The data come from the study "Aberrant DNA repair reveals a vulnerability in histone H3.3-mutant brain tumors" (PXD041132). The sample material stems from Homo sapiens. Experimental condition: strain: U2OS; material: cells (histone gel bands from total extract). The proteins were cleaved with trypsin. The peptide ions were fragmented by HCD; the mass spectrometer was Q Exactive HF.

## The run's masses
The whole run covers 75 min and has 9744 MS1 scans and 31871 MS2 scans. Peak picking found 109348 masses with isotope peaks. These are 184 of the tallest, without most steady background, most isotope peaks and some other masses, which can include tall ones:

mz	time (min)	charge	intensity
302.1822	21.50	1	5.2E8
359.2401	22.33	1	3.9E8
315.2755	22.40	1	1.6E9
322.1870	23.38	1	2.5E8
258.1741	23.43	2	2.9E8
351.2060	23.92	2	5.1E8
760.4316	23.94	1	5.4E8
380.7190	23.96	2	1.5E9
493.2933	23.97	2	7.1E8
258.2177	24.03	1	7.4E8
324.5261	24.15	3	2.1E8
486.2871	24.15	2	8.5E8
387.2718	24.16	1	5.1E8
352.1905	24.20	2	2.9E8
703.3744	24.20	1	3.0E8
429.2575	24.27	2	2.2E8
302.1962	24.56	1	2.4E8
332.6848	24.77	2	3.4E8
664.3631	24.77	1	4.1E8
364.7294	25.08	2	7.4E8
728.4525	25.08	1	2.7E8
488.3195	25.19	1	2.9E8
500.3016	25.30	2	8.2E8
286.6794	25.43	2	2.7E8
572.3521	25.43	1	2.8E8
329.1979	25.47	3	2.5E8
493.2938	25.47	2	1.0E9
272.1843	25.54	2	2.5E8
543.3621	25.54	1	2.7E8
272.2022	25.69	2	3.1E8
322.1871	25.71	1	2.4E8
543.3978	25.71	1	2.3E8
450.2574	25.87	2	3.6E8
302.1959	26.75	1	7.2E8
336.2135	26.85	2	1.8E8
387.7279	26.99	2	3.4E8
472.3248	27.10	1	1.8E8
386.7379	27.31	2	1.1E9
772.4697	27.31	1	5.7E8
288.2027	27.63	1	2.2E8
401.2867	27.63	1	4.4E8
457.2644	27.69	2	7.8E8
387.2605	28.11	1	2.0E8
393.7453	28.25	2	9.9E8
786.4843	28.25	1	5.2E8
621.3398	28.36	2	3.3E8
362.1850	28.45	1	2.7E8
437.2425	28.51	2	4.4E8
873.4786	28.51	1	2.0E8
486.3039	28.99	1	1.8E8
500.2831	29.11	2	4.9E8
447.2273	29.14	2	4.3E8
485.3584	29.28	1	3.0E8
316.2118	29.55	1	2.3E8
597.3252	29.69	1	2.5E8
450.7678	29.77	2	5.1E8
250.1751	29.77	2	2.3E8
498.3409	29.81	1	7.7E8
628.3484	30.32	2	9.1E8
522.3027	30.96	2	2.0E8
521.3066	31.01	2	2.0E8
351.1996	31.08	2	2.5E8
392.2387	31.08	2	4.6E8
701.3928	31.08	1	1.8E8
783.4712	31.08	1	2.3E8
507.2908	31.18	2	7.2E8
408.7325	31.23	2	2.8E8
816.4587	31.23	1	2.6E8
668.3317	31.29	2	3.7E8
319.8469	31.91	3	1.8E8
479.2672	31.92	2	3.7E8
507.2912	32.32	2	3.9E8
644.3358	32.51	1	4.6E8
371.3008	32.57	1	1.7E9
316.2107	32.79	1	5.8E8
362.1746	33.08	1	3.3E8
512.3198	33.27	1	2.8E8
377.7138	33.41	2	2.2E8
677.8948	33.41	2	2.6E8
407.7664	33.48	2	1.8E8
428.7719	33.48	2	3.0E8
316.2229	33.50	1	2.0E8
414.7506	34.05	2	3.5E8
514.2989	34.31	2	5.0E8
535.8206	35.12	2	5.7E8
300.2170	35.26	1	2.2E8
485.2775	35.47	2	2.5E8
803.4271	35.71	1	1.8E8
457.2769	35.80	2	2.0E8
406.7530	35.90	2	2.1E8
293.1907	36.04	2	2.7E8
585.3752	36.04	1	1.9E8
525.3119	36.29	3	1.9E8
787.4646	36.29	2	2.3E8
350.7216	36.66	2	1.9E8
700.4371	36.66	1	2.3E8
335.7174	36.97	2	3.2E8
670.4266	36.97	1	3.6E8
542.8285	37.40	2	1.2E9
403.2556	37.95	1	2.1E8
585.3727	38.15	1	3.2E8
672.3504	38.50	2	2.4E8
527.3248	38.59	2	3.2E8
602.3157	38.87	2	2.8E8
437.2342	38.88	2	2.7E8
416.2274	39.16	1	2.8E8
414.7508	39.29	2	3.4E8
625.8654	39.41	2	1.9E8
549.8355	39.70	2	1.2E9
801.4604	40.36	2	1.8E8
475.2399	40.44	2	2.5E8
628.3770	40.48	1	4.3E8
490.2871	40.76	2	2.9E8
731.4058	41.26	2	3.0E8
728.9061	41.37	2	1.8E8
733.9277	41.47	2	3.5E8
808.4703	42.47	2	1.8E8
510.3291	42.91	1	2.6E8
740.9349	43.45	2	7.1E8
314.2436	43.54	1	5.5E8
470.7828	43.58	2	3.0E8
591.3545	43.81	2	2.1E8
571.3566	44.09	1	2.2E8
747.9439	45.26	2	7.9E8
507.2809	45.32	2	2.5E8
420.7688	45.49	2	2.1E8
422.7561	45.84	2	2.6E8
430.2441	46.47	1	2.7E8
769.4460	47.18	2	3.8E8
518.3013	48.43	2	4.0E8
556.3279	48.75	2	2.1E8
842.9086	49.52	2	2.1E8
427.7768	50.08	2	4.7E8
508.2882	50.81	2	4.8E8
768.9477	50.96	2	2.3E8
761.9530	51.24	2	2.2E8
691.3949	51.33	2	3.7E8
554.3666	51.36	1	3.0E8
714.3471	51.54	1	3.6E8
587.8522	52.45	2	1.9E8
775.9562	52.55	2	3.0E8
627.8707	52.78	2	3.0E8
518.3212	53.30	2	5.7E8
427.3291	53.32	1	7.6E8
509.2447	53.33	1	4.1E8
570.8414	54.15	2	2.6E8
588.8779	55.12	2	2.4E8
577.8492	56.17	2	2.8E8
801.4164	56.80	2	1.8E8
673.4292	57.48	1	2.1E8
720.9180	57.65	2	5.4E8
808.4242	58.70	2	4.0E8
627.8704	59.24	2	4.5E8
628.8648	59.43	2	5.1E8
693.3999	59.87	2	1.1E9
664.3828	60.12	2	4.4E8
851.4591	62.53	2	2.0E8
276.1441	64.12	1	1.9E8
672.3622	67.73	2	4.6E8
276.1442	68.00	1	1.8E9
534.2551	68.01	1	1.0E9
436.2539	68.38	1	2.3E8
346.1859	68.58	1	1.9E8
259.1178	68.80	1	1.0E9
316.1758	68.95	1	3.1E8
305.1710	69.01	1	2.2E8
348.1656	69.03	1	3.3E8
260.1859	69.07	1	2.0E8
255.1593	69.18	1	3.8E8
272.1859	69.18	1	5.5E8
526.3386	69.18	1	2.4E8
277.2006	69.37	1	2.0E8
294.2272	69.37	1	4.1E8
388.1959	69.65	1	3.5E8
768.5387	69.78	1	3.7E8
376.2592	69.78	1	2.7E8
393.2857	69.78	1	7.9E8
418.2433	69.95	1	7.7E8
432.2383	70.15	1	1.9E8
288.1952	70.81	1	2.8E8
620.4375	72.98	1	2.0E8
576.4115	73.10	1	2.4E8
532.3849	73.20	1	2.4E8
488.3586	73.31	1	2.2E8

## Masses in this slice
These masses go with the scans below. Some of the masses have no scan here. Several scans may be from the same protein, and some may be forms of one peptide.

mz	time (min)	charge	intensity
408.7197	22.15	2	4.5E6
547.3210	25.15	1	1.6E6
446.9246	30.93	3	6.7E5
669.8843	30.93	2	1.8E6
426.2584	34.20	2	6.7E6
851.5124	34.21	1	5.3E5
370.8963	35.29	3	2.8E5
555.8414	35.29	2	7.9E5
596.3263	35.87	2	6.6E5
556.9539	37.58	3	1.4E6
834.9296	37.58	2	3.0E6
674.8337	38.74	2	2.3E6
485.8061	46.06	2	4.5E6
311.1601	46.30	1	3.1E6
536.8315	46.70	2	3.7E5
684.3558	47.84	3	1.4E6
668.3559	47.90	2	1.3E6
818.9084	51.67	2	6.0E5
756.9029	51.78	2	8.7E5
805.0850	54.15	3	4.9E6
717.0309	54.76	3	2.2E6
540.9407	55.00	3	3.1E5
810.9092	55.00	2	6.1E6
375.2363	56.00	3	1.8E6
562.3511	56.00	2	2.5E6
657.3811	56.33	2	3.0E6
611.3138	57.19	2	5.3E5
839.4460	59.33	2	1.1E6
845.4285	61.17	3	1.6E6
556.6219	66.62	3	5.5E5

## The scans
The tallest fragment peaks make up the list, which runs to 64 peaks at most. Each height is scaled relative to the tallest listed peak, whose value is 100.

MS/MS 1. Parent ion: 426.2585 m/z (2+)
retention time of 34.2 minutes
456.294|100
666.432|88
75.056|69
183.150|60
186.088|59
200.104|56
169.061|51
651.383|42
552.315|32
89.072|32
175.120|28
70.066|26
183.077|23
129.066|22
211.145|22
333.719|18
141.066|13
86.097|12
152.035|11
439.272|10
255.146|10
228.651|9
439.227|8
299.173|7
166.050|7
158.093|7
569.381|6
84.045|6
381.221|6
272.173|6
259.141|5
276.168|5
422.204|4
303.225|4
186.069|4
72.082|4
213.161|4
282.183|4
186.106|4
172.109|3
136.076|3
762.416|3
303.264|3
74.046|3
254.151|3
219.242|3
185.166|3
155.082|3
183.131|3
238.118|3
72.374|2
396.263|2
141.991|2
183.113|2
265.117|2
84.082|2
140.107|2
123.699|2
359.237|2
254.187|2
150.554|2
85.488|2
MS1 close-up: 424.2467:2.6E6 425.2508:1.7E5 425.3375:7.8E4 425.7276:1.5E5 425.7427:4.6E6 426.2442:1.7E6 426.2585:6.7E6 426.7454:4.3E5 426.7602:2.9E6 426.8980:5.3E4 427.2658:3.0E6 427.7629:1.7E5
Likeliest peptide: GQPIPK(prop)R
Estimated probability: 90%
Not ruled out: none
From: Large ribosomal subunit protein uL15m (MRPL15, Q9P015)
Peak assignments: 70.066: immonium P, 84.045: immonium Q-NH3, 86.097: immonium L/I, 158.093: a2, 169.061: b2-NH3, 175.120: y1, 183.150: internal PI-CO, 186.088: b2, 211.145: internal PI, 254.187: internal PK(prop)-CO, 255.146: a3, 282.183: internal PK(prop), 333.719: y5²⁺, 359.237: y2, 439.272: y3-NH3, 456.294: y3, 569.381: y4, 666.432: y5

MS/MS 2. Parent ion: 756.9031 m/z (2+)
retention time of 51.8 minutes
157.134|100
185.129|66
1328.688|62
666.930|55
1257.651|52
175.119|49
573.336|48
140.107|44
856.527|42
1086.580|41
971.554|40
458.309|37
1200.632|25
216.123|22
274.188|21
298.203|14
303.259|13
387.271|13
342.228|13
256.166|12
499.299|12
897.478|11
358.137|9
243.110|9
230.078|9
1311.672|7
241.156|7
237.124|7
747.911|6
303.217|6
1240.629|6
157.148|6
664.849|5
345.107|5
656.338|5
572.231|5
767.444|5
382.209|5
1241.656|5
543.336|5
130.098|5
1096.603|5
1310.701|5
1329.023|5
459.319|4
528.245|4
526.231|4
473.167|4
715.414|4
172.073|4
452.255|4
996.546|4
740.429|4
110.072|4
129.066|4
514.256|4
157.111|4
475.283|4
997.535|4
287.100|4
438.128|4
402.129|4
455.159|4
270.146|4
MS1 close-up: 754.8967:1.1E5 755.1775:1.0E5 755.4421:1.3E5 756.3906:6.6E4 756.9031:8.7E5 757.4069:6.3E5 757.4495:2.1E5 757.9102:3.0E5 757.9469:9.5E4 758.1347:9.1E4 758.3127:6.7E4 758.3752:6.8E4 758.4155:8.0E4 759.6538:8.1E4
Likeliest peptide: AIAGNDDVK(prop)DAIVR
Estimated probability: 90%
Not ruled out: none
From: Armadillo repeat-containing protein 6 (ARMC6, Q6NXE6)
Peak assignments: 129.066: internal AG, 157.134: a2, 172.073: internal GN, 175.119: y1, 185.129: b2, 230.078: internal ND, 243.110: internal AGN, 256.166: b3, 274.188: y2, 287.100: internal GND, 345.107: internal NDD, 358.137: internal AGND, 387.271: y3, 402.129: internal GNDD, 458.309: y4, 514.256: internal DDVK(prop), 573.336: y5, 656.338: y12-NH3²⁺, 664.849: y12²⁺, 740.429: y6-NH3, 856.527: y7, 971.554: y8, 1086.580: y9, 1200.632: y10, 1240.629: y11-NH3, 1257.651: y11, 1328.688: y12

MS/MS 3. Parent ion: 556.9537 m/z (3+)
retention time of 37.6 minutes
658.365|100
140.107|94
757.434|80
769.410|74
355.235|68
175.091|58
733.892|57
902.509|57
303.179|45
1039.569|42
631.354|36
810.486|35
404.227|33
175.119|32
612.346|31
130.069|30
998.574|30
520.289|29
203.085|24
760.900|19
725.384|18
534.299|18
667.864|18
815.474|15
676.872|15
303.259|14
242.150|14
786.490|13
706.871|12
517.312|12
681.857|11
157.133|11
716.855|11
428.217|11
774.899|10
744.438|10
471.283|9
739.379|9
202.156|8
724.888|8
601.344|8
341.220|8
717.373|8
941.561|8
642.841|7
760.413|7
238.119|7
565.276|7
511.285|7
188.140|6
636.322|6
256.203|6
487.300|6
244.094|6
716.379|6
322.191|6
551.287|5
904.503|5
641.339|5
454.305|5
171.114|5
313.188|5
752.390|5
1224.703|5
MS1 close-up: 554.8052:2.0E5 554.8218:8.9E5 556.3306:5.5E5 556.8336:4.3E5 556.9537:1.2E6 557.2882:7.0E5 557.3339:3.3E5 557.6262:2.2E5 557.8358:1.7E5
Likeliest peptide: MANEK(prop)HSK(prop)NITQR
Estimated probability: 90%
Not ruled out: none
From: Stress-associated endoplasmic reticulum protein 1 (SERP1, Q9Y6X1) (or a close relative)
Peak assignments: 175.091: a2, 175.119: y1, 203.085: b2, 244.094: internal NE, 303.179: y2, 322.191: internal K(prop)H, 404.227: y3, 428.217: internal NEK(prop), 511.285: y8-H2O²⁺, 517.312: y4, 520.289: y8²⁺, 551.287: parent-NH3³⁺, 565.276: internal NEK(prop)H, 612.346: y9²⁺, 631.354: y5, 667.864: y10-H2O²⁺, 676.872: y10²⁺, 724.888: y11-H2O²⁺, 725.384: y11-NH3²⁺, 733.892: y11²⁺, 760.900: y12-NH3²⁺, 769.410: y12²⁺, 815.474: y6, 902.509: y7, 1039.569: y8

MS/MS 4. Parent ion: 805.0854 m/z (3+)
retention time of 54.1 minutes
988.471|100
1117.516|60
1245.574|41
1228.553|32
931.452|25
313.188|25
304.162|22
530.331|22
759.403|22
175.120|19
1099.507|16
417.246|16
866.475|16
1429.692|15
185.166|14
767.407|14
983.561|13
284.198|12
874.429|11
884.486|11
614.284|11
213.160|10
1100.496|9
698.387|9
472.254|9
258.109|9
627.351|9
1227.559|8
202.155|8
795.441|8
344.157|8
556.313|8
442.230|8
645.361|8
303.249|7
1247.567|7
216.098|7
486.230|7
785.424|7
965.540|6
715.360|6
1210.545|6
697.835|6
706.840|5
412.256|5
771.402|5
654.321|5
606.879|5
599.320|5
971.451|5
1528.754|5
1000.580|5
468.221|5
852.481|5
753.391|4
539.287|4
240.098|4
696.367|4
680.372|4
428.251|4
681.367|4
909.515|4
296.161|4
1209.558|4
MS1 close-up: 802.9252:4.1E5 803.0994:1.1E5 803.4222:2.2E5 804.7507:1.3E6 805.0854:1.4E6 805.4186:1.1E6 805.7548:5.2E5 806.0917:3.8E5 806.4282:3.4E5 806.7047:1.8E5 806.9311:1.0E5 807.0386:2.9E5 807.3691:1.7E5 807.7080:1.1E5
Likeliest peptide: VLSQQAASVVK(prop)QEGGDNDLIER isolated at M+1
Estimated probability: 90%
Not ruled out: none
From: Adenylosuccinate lyase (ADSL, P30566)
Peak assignments: 175.120: y1, 185.166: a2, 213.160: b2, 216.098: internal SQ, 240.098: internal QE-H2O, 258.109: internal QE, 284.198: internal VK(prop), 304.162: y2, 313.188: internal K(prop)Q, 344.157: internal SQQ, 412.256: internal VK(prop)Q, 417.246: y3, 428.251: b4, 442.230: internal K(prop)QE, 486.230: y9-NH3²⁺, 530.331: y4, 539.287: b5-NH3, 556.313: b5, 614.284: y11-H2O²⁺, 627.351: b6, 645.361: y5, 680.372: b7-H2O, 681.367: b7-NH3, 698.387: b7, 706.840: y12-NH3²⁺, 715.360: y12²⁺, 759.403: y6, 767.407: b8-H2O, 785.424: b8, 866.475: b9-H2O, 874.429: y7, 884.486: b9, 931.452: y8, 965.540: b10-H2O, 971.451: y9-NH3, 983.561: b10, 988.471: y9, 1099.507: y10-H2O, 1100.496: y10-NH3, 1117.516: y10, 1227.559: y11-H2O, 1228.553: y11-NH3, 1245.574: y11, 1429.692: y12, 1528.754: y13

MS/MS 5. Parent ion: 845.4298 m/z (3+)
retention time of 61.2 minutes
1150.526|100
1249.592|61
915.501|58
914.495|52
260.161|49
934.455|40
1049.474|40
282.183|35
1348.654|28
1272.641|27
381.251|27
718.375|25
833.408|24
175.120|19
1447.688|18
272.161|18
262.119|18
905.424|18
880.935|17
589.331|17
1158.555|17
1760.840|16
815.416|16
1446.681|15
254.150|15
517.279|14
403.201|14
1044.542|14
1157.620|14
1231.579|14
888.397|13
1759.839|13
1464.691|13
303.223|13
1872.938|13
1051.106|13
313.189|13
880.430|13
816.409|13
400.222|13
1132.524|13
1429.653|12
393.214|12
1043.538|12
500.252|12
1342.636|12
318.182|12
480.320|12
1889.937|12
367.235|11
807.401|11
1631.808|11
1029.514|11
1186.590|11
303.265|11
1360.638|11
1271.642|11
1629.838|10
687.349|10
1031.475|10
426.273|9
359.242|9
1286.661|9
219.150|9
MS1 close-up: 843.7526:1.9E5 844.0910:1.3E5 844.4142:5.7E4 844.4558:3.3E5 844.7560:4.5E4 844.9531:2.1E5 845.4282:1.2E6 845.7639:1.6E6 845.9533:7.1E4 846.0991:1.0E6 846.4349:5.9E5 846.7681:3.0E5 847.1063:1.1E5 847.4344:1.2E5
Likeliest peptide: GVFNVQMEPK(prop)VVTDTDETELAR
Estimated probability: 90%
Not ruled out: none
From: Eukaryotic translation initiation factor 2 subunit 1 (EIF2S1, P05198)
Peak assignments: 175.120: y1, 262.119: internal FN, 282.183: internal PK(prop), 359.242: y3, 381.251: internal PK(prop)V, 480.320: internal PK(prop)VV, 500.252: b5-NH3, 517.279: b5, 589.331: y5, 718.375: y6, 815.416: y14²⁺, 833.408: y7, 888.397: b8-NH3, 905.424: b8, 934.455: y8, 1031.475: y9-H2O, 1049.474: y9, 1132.524: y10-H2O, 1150.526: y10, 1186.590: b10, 1231.579: y11-H2O, 1249.592: y11, 1348.654: y12, 1629.838: y14, 1889.937: y16

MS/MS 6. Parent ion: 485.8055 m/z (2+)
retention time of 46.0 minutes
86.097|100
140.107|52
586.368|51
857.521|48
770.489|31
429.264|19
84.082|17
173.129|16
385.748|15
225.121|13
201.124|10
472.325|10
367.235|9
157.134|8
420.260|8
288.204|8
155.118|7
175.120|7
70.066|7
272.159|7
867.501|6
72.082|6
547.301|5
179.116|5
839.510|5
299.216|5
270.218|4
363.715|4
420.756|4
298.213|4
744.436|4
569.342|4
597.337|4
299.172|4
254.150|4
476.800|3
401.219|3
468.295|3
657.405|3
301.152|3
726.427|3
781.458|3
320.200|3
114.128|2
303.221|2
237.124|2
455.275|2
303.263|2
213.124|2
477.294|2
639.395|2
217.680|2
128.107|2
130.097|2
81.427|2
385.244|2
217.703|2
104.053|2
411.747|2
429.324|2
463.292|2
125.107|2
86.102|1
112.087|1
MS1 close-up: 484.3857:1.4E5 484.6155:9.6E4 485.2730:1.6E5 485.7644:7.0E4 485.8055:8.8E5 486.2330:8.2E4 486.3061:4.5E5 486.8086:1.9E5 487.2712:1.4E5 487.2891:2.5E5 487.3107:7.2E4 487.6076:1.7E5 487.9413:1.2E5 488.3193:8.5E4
Likeliest peptide: VTK(prop)NK(prop)LR
Estimated probability: 90%
Not ruled out: none
From: Jouberin (AHI1, Q8N157)
Peak assignments: 72.082: immonium V, 86.097: immonium L/I, 112.087: immonium R-NH3, 173.129: a2, 175.120: y1, 201.124: b2, 270.218: internal K(prop)L-CO, 288.204: y2, 298.213: internal K(prop)L, 299.172: internal K(prop)N, 367.235: b3-H2O, 385.244: b3, 385.748: y5²⁺, 472.325: y3, 476.800: parent-H2O²⁺, 477.294: parent-NH3²⁺, 569.342: y4-NH3, 586.368: y4, 770.489: y5

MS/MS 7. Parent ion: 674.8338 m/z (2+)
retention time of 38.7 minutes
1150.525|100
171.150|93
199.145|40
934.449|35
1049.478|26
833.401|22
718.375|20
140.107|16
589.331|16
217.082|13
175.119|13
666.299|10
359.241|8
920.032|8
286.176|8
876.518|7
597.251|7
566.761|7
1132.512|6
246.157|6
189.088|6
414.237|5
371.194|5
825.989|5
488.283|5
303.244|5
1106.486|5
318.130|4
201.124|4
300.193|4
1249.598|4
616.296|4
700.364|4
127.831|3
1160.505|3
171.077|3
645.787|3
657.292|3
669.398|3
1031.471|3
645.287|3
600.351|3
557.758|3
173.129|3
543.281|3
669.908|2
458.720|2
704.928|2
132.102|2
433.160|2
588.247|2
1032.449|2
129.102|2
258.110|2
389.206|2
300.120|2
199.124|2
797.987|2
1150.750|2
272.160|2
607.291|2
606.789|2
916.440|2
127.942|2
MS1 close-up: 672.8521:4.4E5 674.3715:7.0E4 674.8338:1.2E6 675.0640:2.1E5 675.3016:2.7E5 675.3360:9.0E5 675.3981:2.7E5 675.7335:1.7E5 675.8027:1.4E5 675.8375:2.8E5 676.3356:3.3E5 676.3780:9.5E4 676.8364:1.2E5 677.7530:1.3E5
Relative to scan 5, this peptide measures about 1185.61 Da lighter. Recurring here: scan 5's y3, y5, y6, y7, y8, y9, y10 and y11.
Likeliest peptide: VVTDTDETELAR
Estimated probability: 99%
Not ruled out: none
From: Eukaryotic translation initiation factor 2 subunit 1 (EIF2S1, P05198)
Peak assignments: 171.150: a2, 173.129: internal VT-CO, 175.119: y1, 189.088: internal TD-CO, 199.145: b2, 201.124: internal VT, 217.082: internal TD, 246.157: y2, 300.120: internal TDT-H2O, 300.193: b3, 318.130: internal TDT, 359.241: y3, 433.160: internal TDTD, 458.720: y8-H2O²⁺, 488.283: y4, 566.761: y10-H2O²⁺, 589.331: y5, 616.296: y11-H2O²⁺, 700.364: y6-H2O, 718.375: y6, 833.401: y7, 916.440: y8-H2O, 934.449: y8, 1031.471: y9-H2O, 1032.449: y9-NH3, 1049.478: y9, 1132.512: y10-H2O, 1150.525: y10, 1249.598: y11

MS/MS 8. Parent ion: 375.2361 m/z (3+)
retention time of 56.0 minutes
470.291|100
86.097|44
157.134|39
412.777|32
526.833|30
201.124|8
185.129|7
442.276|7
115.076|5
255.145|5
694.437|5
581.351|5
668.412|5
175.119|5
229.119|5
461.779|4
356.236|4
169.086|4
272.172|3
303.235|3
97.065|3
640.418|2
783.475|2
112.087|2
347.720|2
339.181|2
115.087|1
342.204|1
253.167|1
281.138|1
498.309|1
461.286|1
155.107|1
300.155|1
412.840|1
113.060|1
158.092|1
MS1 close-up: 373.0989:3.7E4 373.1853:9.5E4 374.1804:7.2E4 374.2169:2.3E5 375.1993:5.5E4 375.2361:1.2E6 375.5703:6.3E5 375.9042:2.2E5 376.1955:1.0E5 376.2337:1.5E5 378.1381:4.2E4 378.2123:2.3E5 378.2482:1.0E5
Likeliest peptide: ALDLLRGLPR
Estimated probability: 99%
Not ruled out: none
From: Large ribosomal subunit protein uL15m (MRPL15, Q9P015)
Peak assignments: 86.097: immonium L/I, 112.087: immonium R-NH3, 157.134: a2, 158.092: y1-NH3, 175.119: y1, 185.129: b2, 201.124: internal LD-CO, 229.119: internal LD, 255.145: y2-NH3, 272.172: y2, 300.155: b3, 342.204: internal LDL, 347.720: y6-NH3²⁺, 356.236: y6²⁺, 412.777: y7²⁺, 442.276: y4, 461.286: y8-H2O²⁺, 461.779: y8-NH3²⁺, 470.291: y8²⁺, 526.833: y9²⁺, 581.351: y5-NH3, 694.437: y6-NH3

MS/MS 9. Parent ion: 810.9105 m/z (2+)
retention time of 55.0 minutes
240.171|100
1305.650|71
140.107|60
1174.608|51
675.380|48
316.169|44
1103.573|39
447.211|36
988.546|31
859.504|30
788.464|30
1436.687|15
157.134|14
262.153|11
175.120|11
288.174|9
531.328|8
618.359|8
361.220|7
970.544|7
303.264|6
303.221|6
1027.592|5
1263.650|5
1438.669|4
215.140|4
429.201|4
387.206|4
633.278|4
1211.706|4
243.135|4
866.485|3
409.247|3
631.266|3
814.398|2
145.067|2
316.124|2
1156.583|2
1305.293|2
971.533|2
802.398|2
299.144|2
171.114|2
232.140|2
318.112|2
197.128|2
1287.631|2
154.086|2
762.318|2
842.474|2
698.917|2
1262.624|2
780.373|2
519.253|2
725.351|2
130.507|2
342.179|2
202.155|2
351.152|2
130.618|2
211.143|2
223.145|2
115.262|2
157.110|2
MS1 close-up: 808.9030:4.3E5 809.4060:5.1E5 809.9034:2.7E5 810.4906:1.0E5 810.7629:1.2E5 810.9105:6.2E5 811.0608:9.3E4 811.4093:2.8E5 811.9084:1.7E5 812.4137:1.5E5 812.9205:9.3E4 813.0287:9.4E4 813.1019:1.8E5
Likeliest peptide: K(prop)MMADEALGSGLVSR
Estimated probability: 90%
Not ruled out: none
From: Delta(3,5)-Delta(2,4)-dienoyl-CoA isomerase, mitochondrial (ECH1, Q13011)
Peak assignments: 157.110: y1-H2O, 157.134: a1, 171.114: internal LG, 175.120: y1, 262.153: y2, 288.174: a2, 299.144: b2-NH3, 316.169: b2, 318.112: internal MAD, 361.220: y3, 429.201: b3-H2O, 447.211: b3, 531.328: y5, 618.359: y6, 633.278: b5, 675.380: y7, 762.318: b6, 788.464: y8, 802.398: parent-NH3²⁺, 842.474: y9-NH3, 859.504: y9, 988.546: y10, 1103.573: y11, 1174.608: y12, 1287.631: y13-H2O, 1305.650: y13, 1436.687: y14

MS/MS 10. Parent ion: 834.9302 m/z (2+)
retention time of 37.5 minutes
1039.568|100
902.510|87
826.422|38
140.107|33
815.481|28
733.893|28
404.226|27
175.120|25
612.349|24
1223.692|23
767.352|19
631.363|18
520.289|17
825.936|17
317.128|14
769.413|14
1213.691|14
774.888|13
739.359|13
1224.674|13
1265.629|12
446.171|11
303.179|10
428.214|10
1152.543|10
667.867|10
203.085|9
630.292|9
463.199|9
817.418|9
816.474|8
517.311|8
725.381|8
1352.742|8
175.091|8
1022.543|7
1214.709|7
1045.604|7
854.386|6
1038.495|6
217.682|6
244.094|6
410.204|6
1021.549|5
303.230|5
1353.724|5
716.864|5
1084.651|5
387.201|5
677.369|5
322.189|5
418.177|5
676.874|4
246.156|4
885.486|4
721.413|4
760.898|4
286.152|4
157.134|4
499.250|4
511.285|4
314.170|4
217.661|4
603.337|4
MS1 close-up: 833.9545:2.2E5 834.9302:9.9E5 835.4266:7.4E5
Same neutral mass as scan 3, at another charge and at about the same time. The peaks in common include that scan's y6, y7, y8, y8²⁺, y9²⁺, y10²⁺, y11²⁺ and y12²⁺.
Likeliest peptide: MANEK(prop)HSK(prop)NITQR
Estimated probability: 90%
Not ruled out: none
From: Stress-associated endoplasmic reticulum protein 1 (SERP1, Q9Y6X1) (or a close relative)
Peak assignments: 175.091: a2, 175.120: y1, 203.085: b2, 244.094: internal NE, 286.152: y2-NH3, 303.179: y2, 314.170: internal EK(prop), 317.128: b3, 322.189: internal K(prop)H, 387.201: y3-NH3, 404.226: y3, 410.204: internal NEK(prop)-H2O, 418.177: a4, 428.214: internal NEK(prop), 446.171: b4, 499.250: internal ANEK(prop), 511.285: y8-H2O²⁺, 517.311: y4, 520.289: y8²⁺, 603.337: y9-H2O²⁺, 612.349: y9²⁺, 630.292: b5, 631.363: y5, 667.867: y10-H2O²⁺, 676.874: y10²⁺, 725.381: y11-NH3²⁺, 733.893: y11²⁺, 739.359: b12-NH3²⁺, 760.898: y12-NH3²⁺, 767.352: b6, 769.413: y12²⁺, 815.481: y6, 825.936: parent-H2O²⁺, 826.422: parent-NH3²⁺, 854.386: b7, 885.486: y7-NH3, 902.510: y7, 1021.549: y8-H2O, 1022.543: y8-NH3, 1038.495: b8, 1039.568: y8, 1152.543: b9, 1223.692: y9, 1265.629: b10, 1352.742: y10

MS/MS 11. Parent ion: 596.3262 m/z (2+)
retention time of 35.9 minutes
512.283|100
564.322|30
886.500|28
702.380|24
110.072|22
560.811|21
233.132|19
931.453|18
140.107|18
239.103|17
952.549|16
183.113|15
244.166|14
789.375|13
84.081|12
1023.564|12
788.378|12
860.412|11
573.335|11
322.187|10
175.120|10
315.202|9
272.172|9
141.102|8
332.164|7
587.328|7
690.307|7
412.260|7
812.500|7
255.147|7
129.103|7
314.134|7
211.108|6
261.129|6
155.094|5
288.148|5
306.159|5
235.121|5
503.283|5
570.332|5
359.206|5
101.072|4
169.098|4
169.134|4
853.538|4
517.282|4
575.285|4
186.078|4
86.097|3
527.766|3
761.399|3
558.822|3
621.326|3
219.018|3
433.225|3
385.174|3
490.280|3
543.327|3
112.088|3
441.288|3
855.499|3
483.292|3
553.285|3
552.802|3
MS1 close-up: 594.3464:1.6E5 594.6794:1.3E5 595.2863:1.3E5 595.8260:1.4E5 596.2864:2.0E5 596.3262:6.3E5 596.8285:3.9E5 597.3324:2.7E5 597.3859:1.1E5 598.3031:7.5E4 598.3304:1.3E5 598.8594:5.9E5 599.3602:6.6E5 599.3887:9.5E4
Likeliest peptide: APHK(prop)ESTLPR
Estimated probability: 90%
Not ruled out: none
From: MICOS complex subunit MIC25 (CHCHD6, Q9BRQ6)
Peak assignments: 86.097: immonium L/I, 110.072: immonium H, 112.088: immonium R-NH3, 141.102: a2, 169.098: b2, 175.120: y1, 235.121: internal PH, 255.147: y2-NH3, 272.172: y2, 288.148: b3-H2O, 306.159: b3, 322.187: internal HK(prop), 490.280: b4, 503.283: y8-H2O²⁺, 512.283: y8²⁺, 560.811: y9²⁺, 573.335: y5, 587.328: parent-H2O²⁺, 702.380: y6, 886.500: y7, 1023.564: y8

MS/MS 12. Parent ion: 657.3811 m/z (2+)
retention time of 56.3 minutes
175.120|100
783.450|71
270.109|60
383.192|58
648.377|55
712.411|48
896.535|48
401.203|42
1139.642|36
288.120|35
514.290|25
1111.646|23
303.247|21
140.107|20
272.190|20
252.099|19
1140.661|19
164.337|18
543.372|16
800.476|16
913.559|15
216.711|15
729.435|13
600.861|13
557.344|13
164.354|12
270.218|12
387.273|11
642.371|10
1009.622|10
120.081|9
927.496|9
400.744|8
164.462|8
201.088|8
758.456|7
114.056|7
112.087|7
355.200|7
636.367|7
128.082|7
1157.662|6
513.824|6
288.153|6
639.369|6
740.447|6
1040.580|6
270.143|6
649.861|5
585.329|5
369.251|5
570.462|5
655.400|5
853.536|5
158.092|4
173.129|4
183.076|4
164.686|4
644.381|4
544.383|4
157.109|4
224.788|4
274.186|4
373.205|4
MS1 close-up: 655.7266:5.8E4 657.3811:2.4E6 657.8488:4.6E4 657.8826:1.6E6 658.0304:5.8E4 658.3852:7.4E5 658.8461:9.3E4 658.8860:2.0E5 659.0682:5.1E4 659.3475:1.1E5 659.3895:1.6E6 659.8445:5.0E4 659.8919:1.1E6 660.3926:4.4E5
Likeliest peptide: (ac)-ASSLLAGERLVR
Estimated probability: 99%
Not ruled out: none
From: Vacuolar ATPase assembly protein VMA12 (VMA12, Q8N511)
Peak assignments: 112.087: immonium R-NH3, 114.056: b1, 157.109: y1-H2O, 158.092: y1-NH3, 175.120: y1, 183.076: b2-H2O, 201.088: b2, 270.109: b3-H2O, 274.186: y2, 288.120: b3, 383.192: b4-H2O, 387.273: y3, 400.744: y7²⁺, 401.203: b4, 513.824: y9²⁺, 514.290: b5, 543.372: y4, 557.344: y10²⁺, 585.329: b6, 600.861: y11²⁺, 648.377: parent-H2O²⁺, 655.400: y5-NH3, 712.411: y6-NH3, 729.435: y6, 783.450: y7-NH3, 800.476: y7, 896.535: y8-NH3, 913.559: y8, 927.496: b9, 1009.622: y9-NH3, 1040.580: b10, 1111.646: a11, 1139.642: b11

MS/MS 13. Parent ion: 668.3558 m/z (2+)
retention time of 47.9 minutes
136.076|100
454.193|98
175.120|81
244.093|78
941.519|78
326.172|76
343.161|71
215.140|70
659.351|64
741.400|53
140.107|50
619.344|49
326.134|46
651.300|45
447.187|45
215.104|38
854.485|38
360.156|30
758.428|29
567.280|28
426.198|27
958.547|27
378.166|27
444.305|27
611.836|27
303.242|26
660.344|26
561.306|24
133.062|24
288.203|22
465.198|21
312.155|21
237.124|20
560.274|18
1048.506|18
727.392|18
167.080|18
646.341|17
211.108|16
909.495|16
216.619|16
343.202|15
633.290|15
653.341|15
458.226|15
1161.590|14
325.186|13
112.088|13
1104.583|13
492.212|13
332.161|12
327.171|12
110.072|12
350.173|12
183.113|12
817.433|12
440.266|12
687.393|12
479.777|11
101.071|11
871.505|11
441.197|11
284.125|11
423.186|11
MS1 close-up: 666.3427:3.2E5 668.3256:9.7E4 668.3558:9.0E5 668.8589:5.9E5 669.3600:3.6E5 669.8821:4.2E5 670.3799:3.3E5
Likeliest peptide: (ac)-ATYSLANERLR
Estimated probability: 99%
Not ruled out: none
From: Mediator of RNA polymerase II transcription subunit 11 (MED11, Q9P086)
Peak assignments: 112.088: immonium R-NH3, 136.076: immonium Y, 175.120: y1, 215.104: b2, 244.093: internal NE, 288.203: y2, 350.173: a3, 360.156: b3-H2O, 378.166: b3, 444.305: y3, 447.187: b4-H2O, 465.198: b4, 479.777: y8²⁺, 560.274: b5-H2O, 561.306: y9²⁺, 611.836: y10²⁺, 659.351: parent-H2O²⁺, 687.393: y5, 741.400: y6-NH3, 758.428: y6, 854.485: y7-NH3, 871.505: y7, 941.519: y8-NH3, 958.547: y8, 1048.506: b9, 1104.583: y9-NH3, 1161.590: b10

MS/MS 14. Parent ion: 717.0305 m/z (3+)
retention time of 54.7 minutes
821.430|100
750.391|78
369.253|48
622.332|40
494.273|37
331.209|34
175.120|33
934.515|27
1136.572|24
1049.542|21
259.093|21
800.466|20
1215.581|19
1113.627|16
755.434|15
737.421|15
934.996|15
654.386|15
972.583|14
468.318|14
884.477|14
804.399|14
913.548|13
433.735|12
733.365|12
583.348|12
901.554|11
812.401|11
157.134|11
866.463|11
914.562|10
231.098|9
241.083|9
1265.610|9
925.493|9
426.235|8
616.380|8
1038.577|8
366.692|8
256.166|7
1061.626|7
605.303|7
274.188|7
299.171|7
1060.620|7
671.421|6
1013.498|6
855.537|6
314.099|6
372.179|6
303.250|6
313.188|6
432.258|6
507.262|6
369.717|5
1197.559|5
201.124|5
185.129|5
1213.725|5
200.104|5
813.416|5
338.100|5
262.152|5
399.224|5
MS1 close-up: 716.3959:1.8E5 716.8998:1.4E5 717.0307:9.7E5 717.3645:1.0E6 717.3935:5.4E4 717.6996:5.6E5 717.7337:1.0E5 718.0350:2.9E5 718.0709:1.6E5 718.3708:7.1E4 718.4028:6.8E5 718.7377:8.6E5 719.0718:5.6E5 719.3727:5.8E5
Likeliest peptide: LAK(prop)VDATEESDLAQQYGVR
Estimated probability: 85%
Not ruled out: none
From: Protein disulfide-isomerase (P4HB, P07237)
Peak assignments: 157.134: a2, 175.120: y1, 185.129: b2, 200.104: internal AQ, 231.098: internal TE, 241.083: internal EE-H2O, 256.166: internal AK(prop), 259.093: internal EE, 274.188: y2, 313.188: internal LAQ, 331.209: y3, 369.253: b3, 399.224: internal K(prop)VD, 433.735: b8-H2O²⁺, 468.318: b4, 494.273: y4, 507.262: b9²⁺, 583.348: b5, 605.303: y5-NH3, 622.332: y5, 654.386: b6, 733.365: y6-NH3, 737.421: b7-H2O, 750.391: y6, 755.434: b7, 804.399: y7-NH3, 821.430: y7, 866.463: b8-H2O, 884.477: b8, 934.515: y8, 1049.542: y9, 1136.572: y10, 1197.559: b11-H2O, 1215.581: b11, 1265.610: y11

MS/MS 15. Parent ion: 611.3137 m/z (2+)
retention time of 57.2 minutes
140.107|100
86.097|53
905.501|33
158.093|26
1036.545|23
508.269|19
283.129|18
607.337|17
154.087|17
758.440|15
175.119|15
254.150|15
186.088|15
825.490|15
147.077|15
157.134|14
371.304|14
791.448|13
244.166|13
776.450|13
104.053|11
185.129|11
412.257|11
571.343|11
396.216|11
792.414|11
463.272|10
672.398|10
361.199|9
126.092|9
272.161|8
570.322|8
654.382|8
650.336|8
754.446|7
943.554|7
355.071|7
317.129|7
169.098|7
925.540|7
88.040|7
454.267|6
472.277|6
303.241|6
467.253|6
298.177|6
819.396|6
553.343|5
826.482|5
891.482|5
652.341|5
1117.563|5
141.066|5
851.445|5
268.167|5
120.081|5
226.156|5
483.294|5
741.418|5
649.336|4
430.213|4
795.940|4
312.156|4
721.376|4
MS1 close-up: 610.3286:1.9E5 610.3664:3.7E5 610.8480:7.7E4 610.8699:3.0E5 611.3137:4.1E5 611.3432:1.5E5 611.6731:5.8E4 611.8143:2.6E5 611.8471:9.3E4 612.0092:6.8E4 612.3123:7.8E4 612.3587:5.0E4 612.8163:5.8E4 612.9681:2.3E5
Likeliest peptide: NAMNK(prop)VFWR
Estimated probability: 90%
Not ruled out: none
From: Delta(3,5)-Delta(2,4)-dienoyl-CoA isomerase, mitochondrial (ECH1, Q13011)
Peak assignments: 104.053: immonium M, 120.081: immonium F, 158.093: a2, 175.119: y1, 186.088: b2, 317.129: b3, 361.199: y2, 430.213: internal MNK(prop), 508.269: y3, 607.337: y4, 905.501: y6, 1036.545: y7

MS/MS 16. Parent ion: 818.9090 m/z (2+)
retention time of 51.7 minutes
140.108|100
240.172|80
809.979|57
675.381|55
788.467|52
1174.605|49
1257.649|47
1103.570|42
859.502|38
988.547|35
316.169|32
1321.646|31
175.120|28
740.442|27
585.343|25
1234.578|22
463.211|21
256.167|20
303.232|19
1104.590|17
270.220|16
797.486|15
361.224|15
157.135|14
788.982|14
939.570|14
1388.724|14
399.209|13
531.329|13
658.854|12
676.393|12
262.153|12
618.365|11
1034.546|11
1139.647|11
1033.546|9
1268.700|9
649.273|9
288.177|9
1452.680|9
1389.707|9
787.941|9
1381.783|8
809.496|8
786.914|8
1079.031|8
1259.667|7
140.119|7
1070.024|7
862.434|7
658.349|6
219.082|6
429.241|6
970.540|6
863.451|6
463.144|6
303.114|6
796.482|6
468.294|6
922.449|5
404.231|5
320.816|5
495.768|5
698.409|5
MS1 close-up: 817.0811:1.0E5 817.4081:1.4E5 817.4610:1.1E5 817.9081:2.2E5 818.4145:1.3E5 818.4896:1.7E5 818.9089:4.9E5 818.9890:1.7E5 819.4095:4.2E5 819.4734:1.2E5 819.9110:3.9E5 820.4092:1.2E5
Relative to scan 9, this peptide measures about 16.00 Da heavier. Shared peaks include that scan's y5, y6, y7, y8, y9, y10, y11 and y12. Moved by the same mass: that scan's b3 to 463.211, b5 to 649.273, y13 to 1321.646, y14 to 1452.680.
Likeliest peptide: K(prop)MM(ox)ADEALGSGLVSR
Estimated probability: 70%
Not ruled out: (prop)-KMM(ox)ADEALGSGLVSR 15%
These differ only in where the modification sits.
From: Delta(3,5)-Delta(2,4)-dienoyl-CoA isomerase, mitochondrial (ECH1, Q13011)
Peak assignments for the first candidate: 157.135: a1, 175.120: y1, 219.082: internal M(ox)A, 262.153: y2, 288.177: a2, 316.169: b2, 361.224: y3, 399.209: b3-CH4SO, 463.211: b3, 531.329: y5, 618.365: y6, 649.273: b5, 658.349: y7-NH3, 675.381: y7, 786.914: parent-CH4SO²⁺, 788.467: y8, 859.502: y9, 970.540: y10-H2O, 988.547: y10, 1103.570: y11, 1174.605: y12, 1257.649: y13-CH4SO, 1321.646: y13, 1452.680: y14

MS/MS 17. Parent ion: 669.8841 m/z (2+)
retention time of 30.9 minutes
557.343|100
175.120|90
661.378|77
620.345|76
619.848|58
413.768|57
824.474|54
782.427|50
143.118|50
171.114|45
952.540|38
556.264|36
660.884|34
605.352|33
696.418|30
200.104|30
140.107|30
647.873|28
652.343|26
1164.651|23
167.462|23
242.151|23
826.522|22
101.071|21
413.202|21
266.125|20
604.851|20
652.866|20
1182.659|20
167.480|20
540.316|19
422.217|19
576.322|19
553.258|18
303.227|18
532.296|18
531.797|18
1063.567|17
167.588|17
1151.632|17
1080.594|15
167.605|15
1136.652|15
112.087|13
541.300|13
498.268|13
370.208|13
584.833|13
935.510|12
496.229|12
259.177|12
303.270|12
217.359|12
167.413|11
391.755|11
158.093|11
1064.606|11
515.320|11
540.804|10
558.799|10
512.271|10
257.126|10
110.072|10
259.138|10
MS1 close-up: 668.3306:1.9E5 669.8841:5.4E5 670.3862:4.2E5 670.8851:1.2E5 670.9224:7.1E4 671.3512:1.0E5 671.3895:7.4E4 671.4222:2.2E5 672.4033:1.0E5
Likeliest peptide: GLAQQQRPK(prop)TR
Estimated probability: 90%
Not ruled out: none
From: Cyclin-A2 (CCNA2, P20248)
Peak assignments: 101.071: immonium Q, 112.087: immonium R-NH3, 143.118: a2, 158.093: y1-NH3, 171.114: b2, 175.120: y1, 200.104: internal AQ, 242.151: b3, 257.126: internal QQ, 259.138: y2-NH3, 370.208: b4, 498.268: b5, 540.316: y4-NH3, 540.804: y8-NH3²⁺, 557.343: y4, 576.322: y9-NH3²⁺, 584.833: y9²⁺, 660.884: parent-H2O²⁺, 661.378: parent-NH3²⁺, 696.418: y5-NH3, 782.427: b7, 824.474: y6-NH3, 952.540: y7-NH3, 1080.594: y8-NH3, 1136.652: a10, 1151.632: y9-NH3, 1164.651: b10

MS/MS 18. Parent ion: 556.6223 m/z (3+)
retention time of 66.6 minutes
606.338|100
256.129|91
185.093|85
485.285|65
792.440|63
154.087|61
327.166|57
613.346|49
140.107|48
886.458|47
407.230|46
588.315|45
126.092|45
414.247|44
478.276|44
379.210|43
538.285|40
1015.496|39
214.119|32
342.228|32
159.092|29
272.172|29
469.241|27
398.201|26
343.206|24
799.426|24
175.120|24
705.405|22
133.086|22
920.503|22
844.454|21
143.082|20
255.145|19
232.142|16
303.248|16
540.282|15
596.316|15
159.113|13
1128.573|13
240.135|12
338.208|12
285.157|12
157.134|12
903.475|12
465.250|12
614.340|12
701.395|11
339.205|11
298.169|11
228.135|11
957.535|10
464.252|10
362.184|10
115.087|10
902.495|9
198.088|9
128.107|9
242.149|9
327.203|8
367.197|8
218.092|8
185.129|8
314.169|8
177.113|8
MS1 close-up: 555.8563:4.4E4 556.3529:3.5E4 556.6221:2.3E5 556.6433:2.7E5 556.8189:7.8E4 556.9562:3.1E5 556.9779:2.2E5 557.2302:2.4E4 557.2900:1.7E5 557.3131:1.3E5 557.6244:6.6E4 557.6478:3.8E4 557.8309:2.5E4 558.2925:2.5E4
Likeliest peptide: (ac)-AAAAAAALESWQAAAPR
Estimated probability: 99%
Not ruled out: none
From: SRR1-like protein (SRRD, Q9UH36)
Peak assignments: 115.087: internal AA-CO, 143.082: internal AA, 157.134: internal AL-CO, 159.092: immonium W, 175.120: y1, 185.093: b2, 185.129: internal AL, 214.119: internal AAA, 228.135: a3, 240.135: internal AAP, 255.145: y2-NH3, 256.129: b3, 272.172: y2, 285.157: internal AAAA, 314.169: internal ALE, 327.166: b4, 327.203: internal AAAL, 343.206: y3, 398.201: b5, 414.247: y4, 469.241: b6, 485.285: y5, 540.282: b7, 596.316: y6-NH3, 613.346: y6, 799.426: y7, 886.458: y8, 1015.496: y9, 1128.573: y10

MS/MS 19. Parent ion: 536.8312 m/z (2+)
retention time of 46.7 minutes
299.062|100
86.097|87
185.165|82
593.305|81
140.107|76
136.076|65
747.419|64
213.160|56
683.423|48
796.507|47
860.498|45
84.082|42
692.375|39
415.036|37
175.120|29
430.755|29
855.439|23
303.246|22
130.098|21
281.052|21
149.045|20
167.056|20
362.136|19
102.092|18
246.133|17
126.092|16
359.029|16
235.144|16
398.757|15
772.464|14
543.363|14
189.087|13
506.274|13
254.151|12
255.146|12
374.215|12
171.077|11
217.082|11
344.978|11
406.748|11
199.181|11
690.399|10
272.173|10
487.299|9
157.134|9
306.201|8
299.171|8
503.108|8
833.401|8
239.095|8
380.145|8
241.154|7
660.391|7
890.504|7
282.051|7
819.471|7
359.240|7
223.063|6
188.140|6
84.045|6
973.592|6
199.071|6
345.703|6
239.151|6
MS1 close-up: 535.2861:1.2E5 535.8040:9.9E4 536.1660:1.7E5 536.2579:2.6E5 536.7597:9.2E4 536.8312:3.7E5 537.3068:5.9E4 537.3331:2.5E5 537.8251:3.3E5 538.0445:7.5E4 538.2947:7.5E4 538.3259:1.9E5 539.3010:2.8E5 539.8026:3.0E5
Likeliest peptide: VLLGM(ox)K(prop)K(prop)R
Estimated probability: 90%
Not ruled out: none
From: Oxidized purine nucleoside triphosphate hydrolase (NUDT1, P36639)
Peak assignments: 86.097: immonium L/I, 175.120: y1, 185.165: a2, 213.160: b2, 345.703: y4²⁺, 359.240: y2, 374.215: y5²⁺, 398.757: y6-CH4SO²⁺, 430.755: y6²⁺, 487.299: y7²⁺, 543.363: y3, 683.423: y5-CH4SO, 690.399: y4, 747.419: y5, 796.507: y6-CH4SO, 860.498: y6, 973.592: y7

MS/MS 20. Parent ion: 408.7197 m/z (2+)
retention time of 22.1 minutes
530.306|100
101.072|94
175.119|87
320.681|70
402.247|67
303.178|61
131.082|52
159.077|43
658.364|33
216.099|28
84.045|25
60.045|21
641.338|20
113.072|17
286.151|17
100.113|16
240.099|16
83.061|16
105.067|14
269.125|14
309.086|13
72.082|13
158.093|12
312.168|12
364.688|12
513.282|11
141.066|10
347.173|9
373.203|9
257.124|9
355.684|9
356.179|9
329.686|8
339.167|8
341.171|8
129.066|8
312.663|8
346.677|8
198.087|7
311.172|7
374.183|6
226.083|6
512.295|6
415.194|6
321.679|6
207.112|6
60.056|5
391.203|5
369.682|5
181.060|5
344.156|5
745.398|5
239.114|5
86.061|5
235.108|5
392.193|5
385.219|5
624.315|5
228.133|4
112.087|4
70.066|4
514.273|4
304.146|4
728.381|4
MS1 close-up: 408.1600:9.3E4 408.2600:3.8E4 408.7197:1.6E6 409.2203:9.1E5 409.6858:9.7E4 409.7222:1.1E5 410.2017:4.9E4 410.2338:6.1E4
Likeliest peptide: ASQQVQR
Estimated probability: 99%
Not ruled out: none
From: Adenylosuccinate lyase (ADSL, P30566)
Peak assignments: 60.045: immonium S, 72.082: immonium V, 84.045: immonium Q-NH3, 101.072: immonium Q, 112.087: immonium R-NH3, 131.082: a2, 141.066: b2-H2O, 158.093: y1-NH3, 159.077: b2, 175.119: y1, 198.087: internal SQ-H2O, 216.099: internal SQ, 228.133: internal QV, 257.124: internal QQ, 269.125: b3-H2O, 286.151: y2-NH3, 303.178: y2, 329.686: y5²⁺, 344.156: internal SQQ, 364.688: y6-NH3²⁺, 373.203: y6²⁺, 385.219: y3-NH3, 402.247: y3, 415.194: b4, 512.295: y4-H2O, 513.282: y4-NH3, 530.306: y4, 624.315: b6-H2O, 641.338: y5-NH3, 658.364: y5, 745.398: y6

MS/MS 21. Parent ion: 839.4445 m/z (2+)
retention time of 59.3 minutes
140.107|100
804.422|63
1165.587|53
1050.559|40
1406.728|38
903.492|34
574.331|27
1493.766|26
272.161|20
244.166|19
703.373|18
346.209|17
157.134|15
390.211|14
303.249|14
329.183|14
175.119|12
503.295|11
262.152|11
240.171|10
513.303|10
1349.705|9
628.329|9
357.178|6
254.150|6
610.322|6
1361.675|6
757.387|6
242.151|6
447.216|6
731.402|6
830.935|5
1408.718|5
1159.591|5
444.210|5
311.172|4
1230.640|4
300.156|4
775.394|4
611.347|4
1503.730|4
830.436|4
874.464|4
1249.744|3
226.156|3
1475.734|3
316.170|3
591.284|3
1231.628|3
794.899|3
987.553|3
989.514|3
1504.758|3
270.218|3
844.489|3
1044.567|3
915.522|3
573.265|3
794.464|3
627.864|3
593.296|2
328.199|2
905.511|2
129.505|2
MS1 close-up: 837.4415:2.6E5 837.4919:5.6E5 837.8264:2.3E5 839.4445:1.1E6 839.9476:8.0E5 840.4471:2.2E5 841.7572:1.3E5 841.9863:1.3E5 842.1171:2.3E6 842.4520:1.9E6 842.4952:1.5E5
Likeliest peptide: K(prop)SGK(prop)DFVTEALQSR
Estimated probability: 90%
Not ruled out: none
From: Phosphomevalonate kinase (PMVK, Q15126)
Peak assignments: 157.134: a1, 175.119: y1, 242.151: internal GK(prop), 244.166: a2, 254.150: b2-H2O, 262.152: y2, 272.161: b2, 300.156: internal K(prop)D, 311.172: b3-H2O, 329.183: b3, 357.178: internal GK(prop)D, 390.211: y3, 444.210: internal SGK(prop)D, 503.295: y4, 513.303: b4, 574.331: y5, 610.322: b5-H2O, 628.329: b5, 703.373: y6, 757.387: b6-H2O, 775.394: b6, 804.422: y7, 830.436: parent-H2O²⁺, 830.935: parent-NH3²⁺, 874.464: b7, 903.492: y8, 1050.559: y9, 1165.587: y10, 1349.705: y11, 1406.728: y12, 1493.766: y13

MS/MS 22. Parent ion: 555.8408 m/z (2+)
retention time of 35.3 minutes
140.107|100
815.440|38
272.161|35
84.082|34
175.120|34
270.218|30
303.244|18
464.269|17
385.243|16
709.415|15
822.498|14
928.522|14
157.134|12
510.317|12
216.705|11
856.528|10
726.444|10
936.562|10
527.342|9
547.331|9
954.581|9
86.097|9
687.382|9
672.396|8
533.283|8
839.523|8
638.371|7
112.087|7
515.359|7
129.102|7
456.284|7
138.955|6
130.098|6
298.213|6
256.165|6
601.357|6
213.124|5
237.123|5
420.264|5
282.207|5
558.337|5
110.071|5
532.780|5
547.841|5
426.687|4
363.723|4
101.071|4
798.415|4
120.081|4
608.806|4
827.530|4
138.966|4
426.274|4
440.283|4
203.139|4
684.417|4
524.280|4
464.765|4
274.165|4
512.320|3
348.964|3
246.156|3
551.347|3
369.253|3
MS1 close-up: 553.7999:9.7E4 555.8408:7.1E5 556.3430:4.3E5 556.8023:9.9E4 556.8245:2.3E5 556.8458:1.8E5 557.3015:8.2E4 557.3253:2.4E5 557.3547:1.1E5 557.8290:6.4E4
Likeliest peptide: SK(prop)LAQPVRR
Estimated probability: 90%
Not ruled out: none
From: SLAIN motif-containing protein 2 (SLAIN2, Q9P270)
Peak assignments: 86.097: immonium L/I, 101.071: immonium Q, 112.087: immonium R-NH3, 175.120: y1, 272.161: b2, 363.723: y6²⁺, 369.253: internal K(prop)LA, 385.243: b3, 420.264: y7²⁺, 456.284: b4, 510.317: y4-NH3, 512.320: y8²⁺, 527.342: y4, 547.331: parent-NH3²⁺, 638.371: y5-NH3, 709.415: y6-NH3, 726.444: y6, 822.498: y7-NH3, 839.523: y7, 936.562: b8

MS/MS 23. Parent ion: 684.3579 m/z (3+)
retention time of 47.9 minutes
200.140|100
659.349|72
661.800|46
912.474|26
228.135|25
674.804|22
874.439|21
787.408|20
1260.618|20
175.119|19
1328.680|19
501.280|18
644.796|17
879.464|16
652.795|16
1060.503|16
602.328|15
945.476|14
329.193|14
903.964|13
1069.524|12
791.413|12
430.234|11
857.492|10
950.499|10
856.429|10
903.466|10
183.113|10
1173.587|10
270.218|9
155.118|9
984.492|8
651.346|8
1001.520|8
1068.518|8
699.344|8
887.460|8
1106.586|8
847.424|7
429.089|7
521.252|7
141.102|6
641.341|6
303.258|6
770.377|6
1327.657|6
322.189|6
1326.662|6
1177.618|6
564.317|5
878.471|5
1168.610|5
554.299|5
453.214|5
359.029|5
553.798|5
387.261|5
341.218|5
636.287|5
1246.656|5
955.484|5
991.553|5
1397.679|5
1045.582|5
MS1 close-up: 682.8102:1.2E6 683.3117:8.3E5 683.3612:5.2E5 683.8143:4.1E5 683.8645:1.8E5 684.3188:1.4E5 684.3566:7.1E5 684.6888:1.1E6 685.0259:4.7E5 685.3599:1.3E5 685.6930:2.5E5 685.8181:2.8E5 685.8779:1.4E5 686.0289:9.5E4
Likeliest peptide: NILEK(prop)HSLDASQGTATGPR
Estimated probability: 90%
Not ruled out: none
From: Pyruvate dehydrogenase protein X component, mitochondrial (PDHX, O00330)
Peak assignments: 175.119: y1, 200.140: a2, 228.135: b2, 322.189: internal K(prop)H, 329.193: y3, 341.218: b3, 501.280: y5, 553.798: b9²⁺, 554.299: b9²⁺ iso1, 564.317: internal LEK(prop)H, 602.328: y6, 641.341: y7-H2O, 659.349: y7, 699.344: y14²⁺, 770.377: y8-NH3, 787.408: y8, 791.413: y15²⁺, 856.429: y9-H2O, 874.439: y9, 878.471: b7, 903.466: y17-H2O²⁺, 903.964: y17-NH3²⁺, 912.474: y17²⁺, 945.476: y10, 991.553: b8, 1060.503: y11, 1106.586: b9, 1173.587: y12, 1177.618: b10, 1246.656: b11-H2O, 1260.618: y13, 1397.679: y14

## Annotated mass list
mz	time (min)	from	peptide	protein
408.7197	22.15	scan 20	ASQQVQR	ADSL
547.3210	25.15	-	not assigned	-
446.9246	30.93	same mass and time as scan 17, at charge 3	GLAQQQRPK(prop)TR	CCNA2
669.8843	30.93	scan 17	GLAQQQRPK(prop)TR	CCNA2
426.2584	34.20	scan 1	GQPIPK(prop)R	MRPL15
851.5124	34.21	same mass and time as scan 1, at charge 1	GQPIPK(prop)R	MRPL15
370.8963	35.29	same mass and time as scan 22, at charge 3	SK(prop)LAQPVRR	SLAIN2
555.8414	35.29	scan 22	SK(prop)LAQPVRR	SLAIN2
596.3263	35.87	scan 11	APHK(prop)ESTLPR	CHCHD6
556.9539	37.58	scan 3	MANEK(prop)HSK(prop)NITQR	SERP1 (or a close relative)
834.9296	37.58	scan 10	MANEK(prop)HSK(prop)NITQR	SERP1 (or a close relative)
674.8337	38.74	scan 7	VVTDTDETELAR	EIF2S1
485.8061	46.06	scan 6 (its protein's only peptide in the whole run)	VTK(prop)NK(prop)LR	AHI1 (rests on one peptide)
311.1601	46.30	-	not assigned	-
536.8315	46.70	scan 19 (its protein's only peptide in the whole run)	VLLGM(ox)K(prop)K(prop)R	NUDT1 (rests on one peptide)
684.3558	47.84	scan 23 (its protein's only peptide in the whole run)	NILEK(prop)HSLDASQGTATGPR	PDHX (rests on one peptide)
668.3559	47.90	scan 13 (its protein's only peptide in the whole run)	(ac)-ATYSLANERLR	MED11 (rests on one peptide)
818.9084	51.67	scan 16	K(prop)MM(ox)ADEALGSGLVSR (site uncertain)	ECH1
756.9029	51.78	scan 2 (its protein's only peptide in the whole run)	AIAGNDDVK(prop)DAIVR	ARMC6 (rests on one peptide)
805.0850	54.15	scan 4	VLSQQAASVVK(prop)QEGGDNDLIER isolated at M+1	ADSL
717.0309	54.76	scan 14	LAK(prop)VDATEESDLAQQYGVR	P4HB
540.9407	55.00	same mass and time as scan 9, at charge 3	K(prop)MMADEALGSGLVSR	ECH1
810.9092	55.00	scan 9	K(prop)MMADEALGSGLVSR	ECH1
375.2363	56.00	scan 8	ALDLLRGLPR	MRPL15
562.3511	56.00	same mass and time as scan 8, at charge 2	ALDLLRGLPR	MRPL15
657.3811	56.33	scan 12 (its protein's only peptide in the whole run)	(ac)-ASSLLAGERLVR	VMA12 (rests on one peptide)
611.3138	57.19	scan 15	NAMNK(prop)VFWR	ECH1
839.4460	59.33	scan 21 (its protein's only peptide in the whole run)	K(prop)SGK(prop)DFVTEALQSR	PMVK (rests on one peptide)
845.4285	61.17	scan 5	GVFNVQMEPK(prop)VVTDTDETELAR	EIF2S1
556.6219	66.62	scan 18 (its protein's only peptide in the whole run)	(ac)-AAAAAAALESWQAAAPR	SRRD (rests on one peptide)

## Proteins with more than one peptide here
- Scans 1 and 8: 2 peptides of Large ribosomal subunit protein uL15m (MRPL15, Q9P015). These scans cover residues 12-21 and 197-203 of its 296 residues.
- Scans 4 and 20: 2 peptides of Adenylosuccinate lyase (ADSL, P30566). These scans cover residues 405-426 and 453-459 of its 484 residues.
- Scans 5 and 7: 2 peptides of Eukaryotic translation initiation factor 2 subunit 1 (EIF2S1, P05198). These scans cover residues 267-288 of its 315 residues.
- Scans 9, 15 and 16: 2 peptides of Delta(3,5)-Delta(2,4)-dienoyl-CoA isomerase, mitochondrial (ECH1, Q13011). These scans cover residues 79-87 and 231-245 of its 328 residues.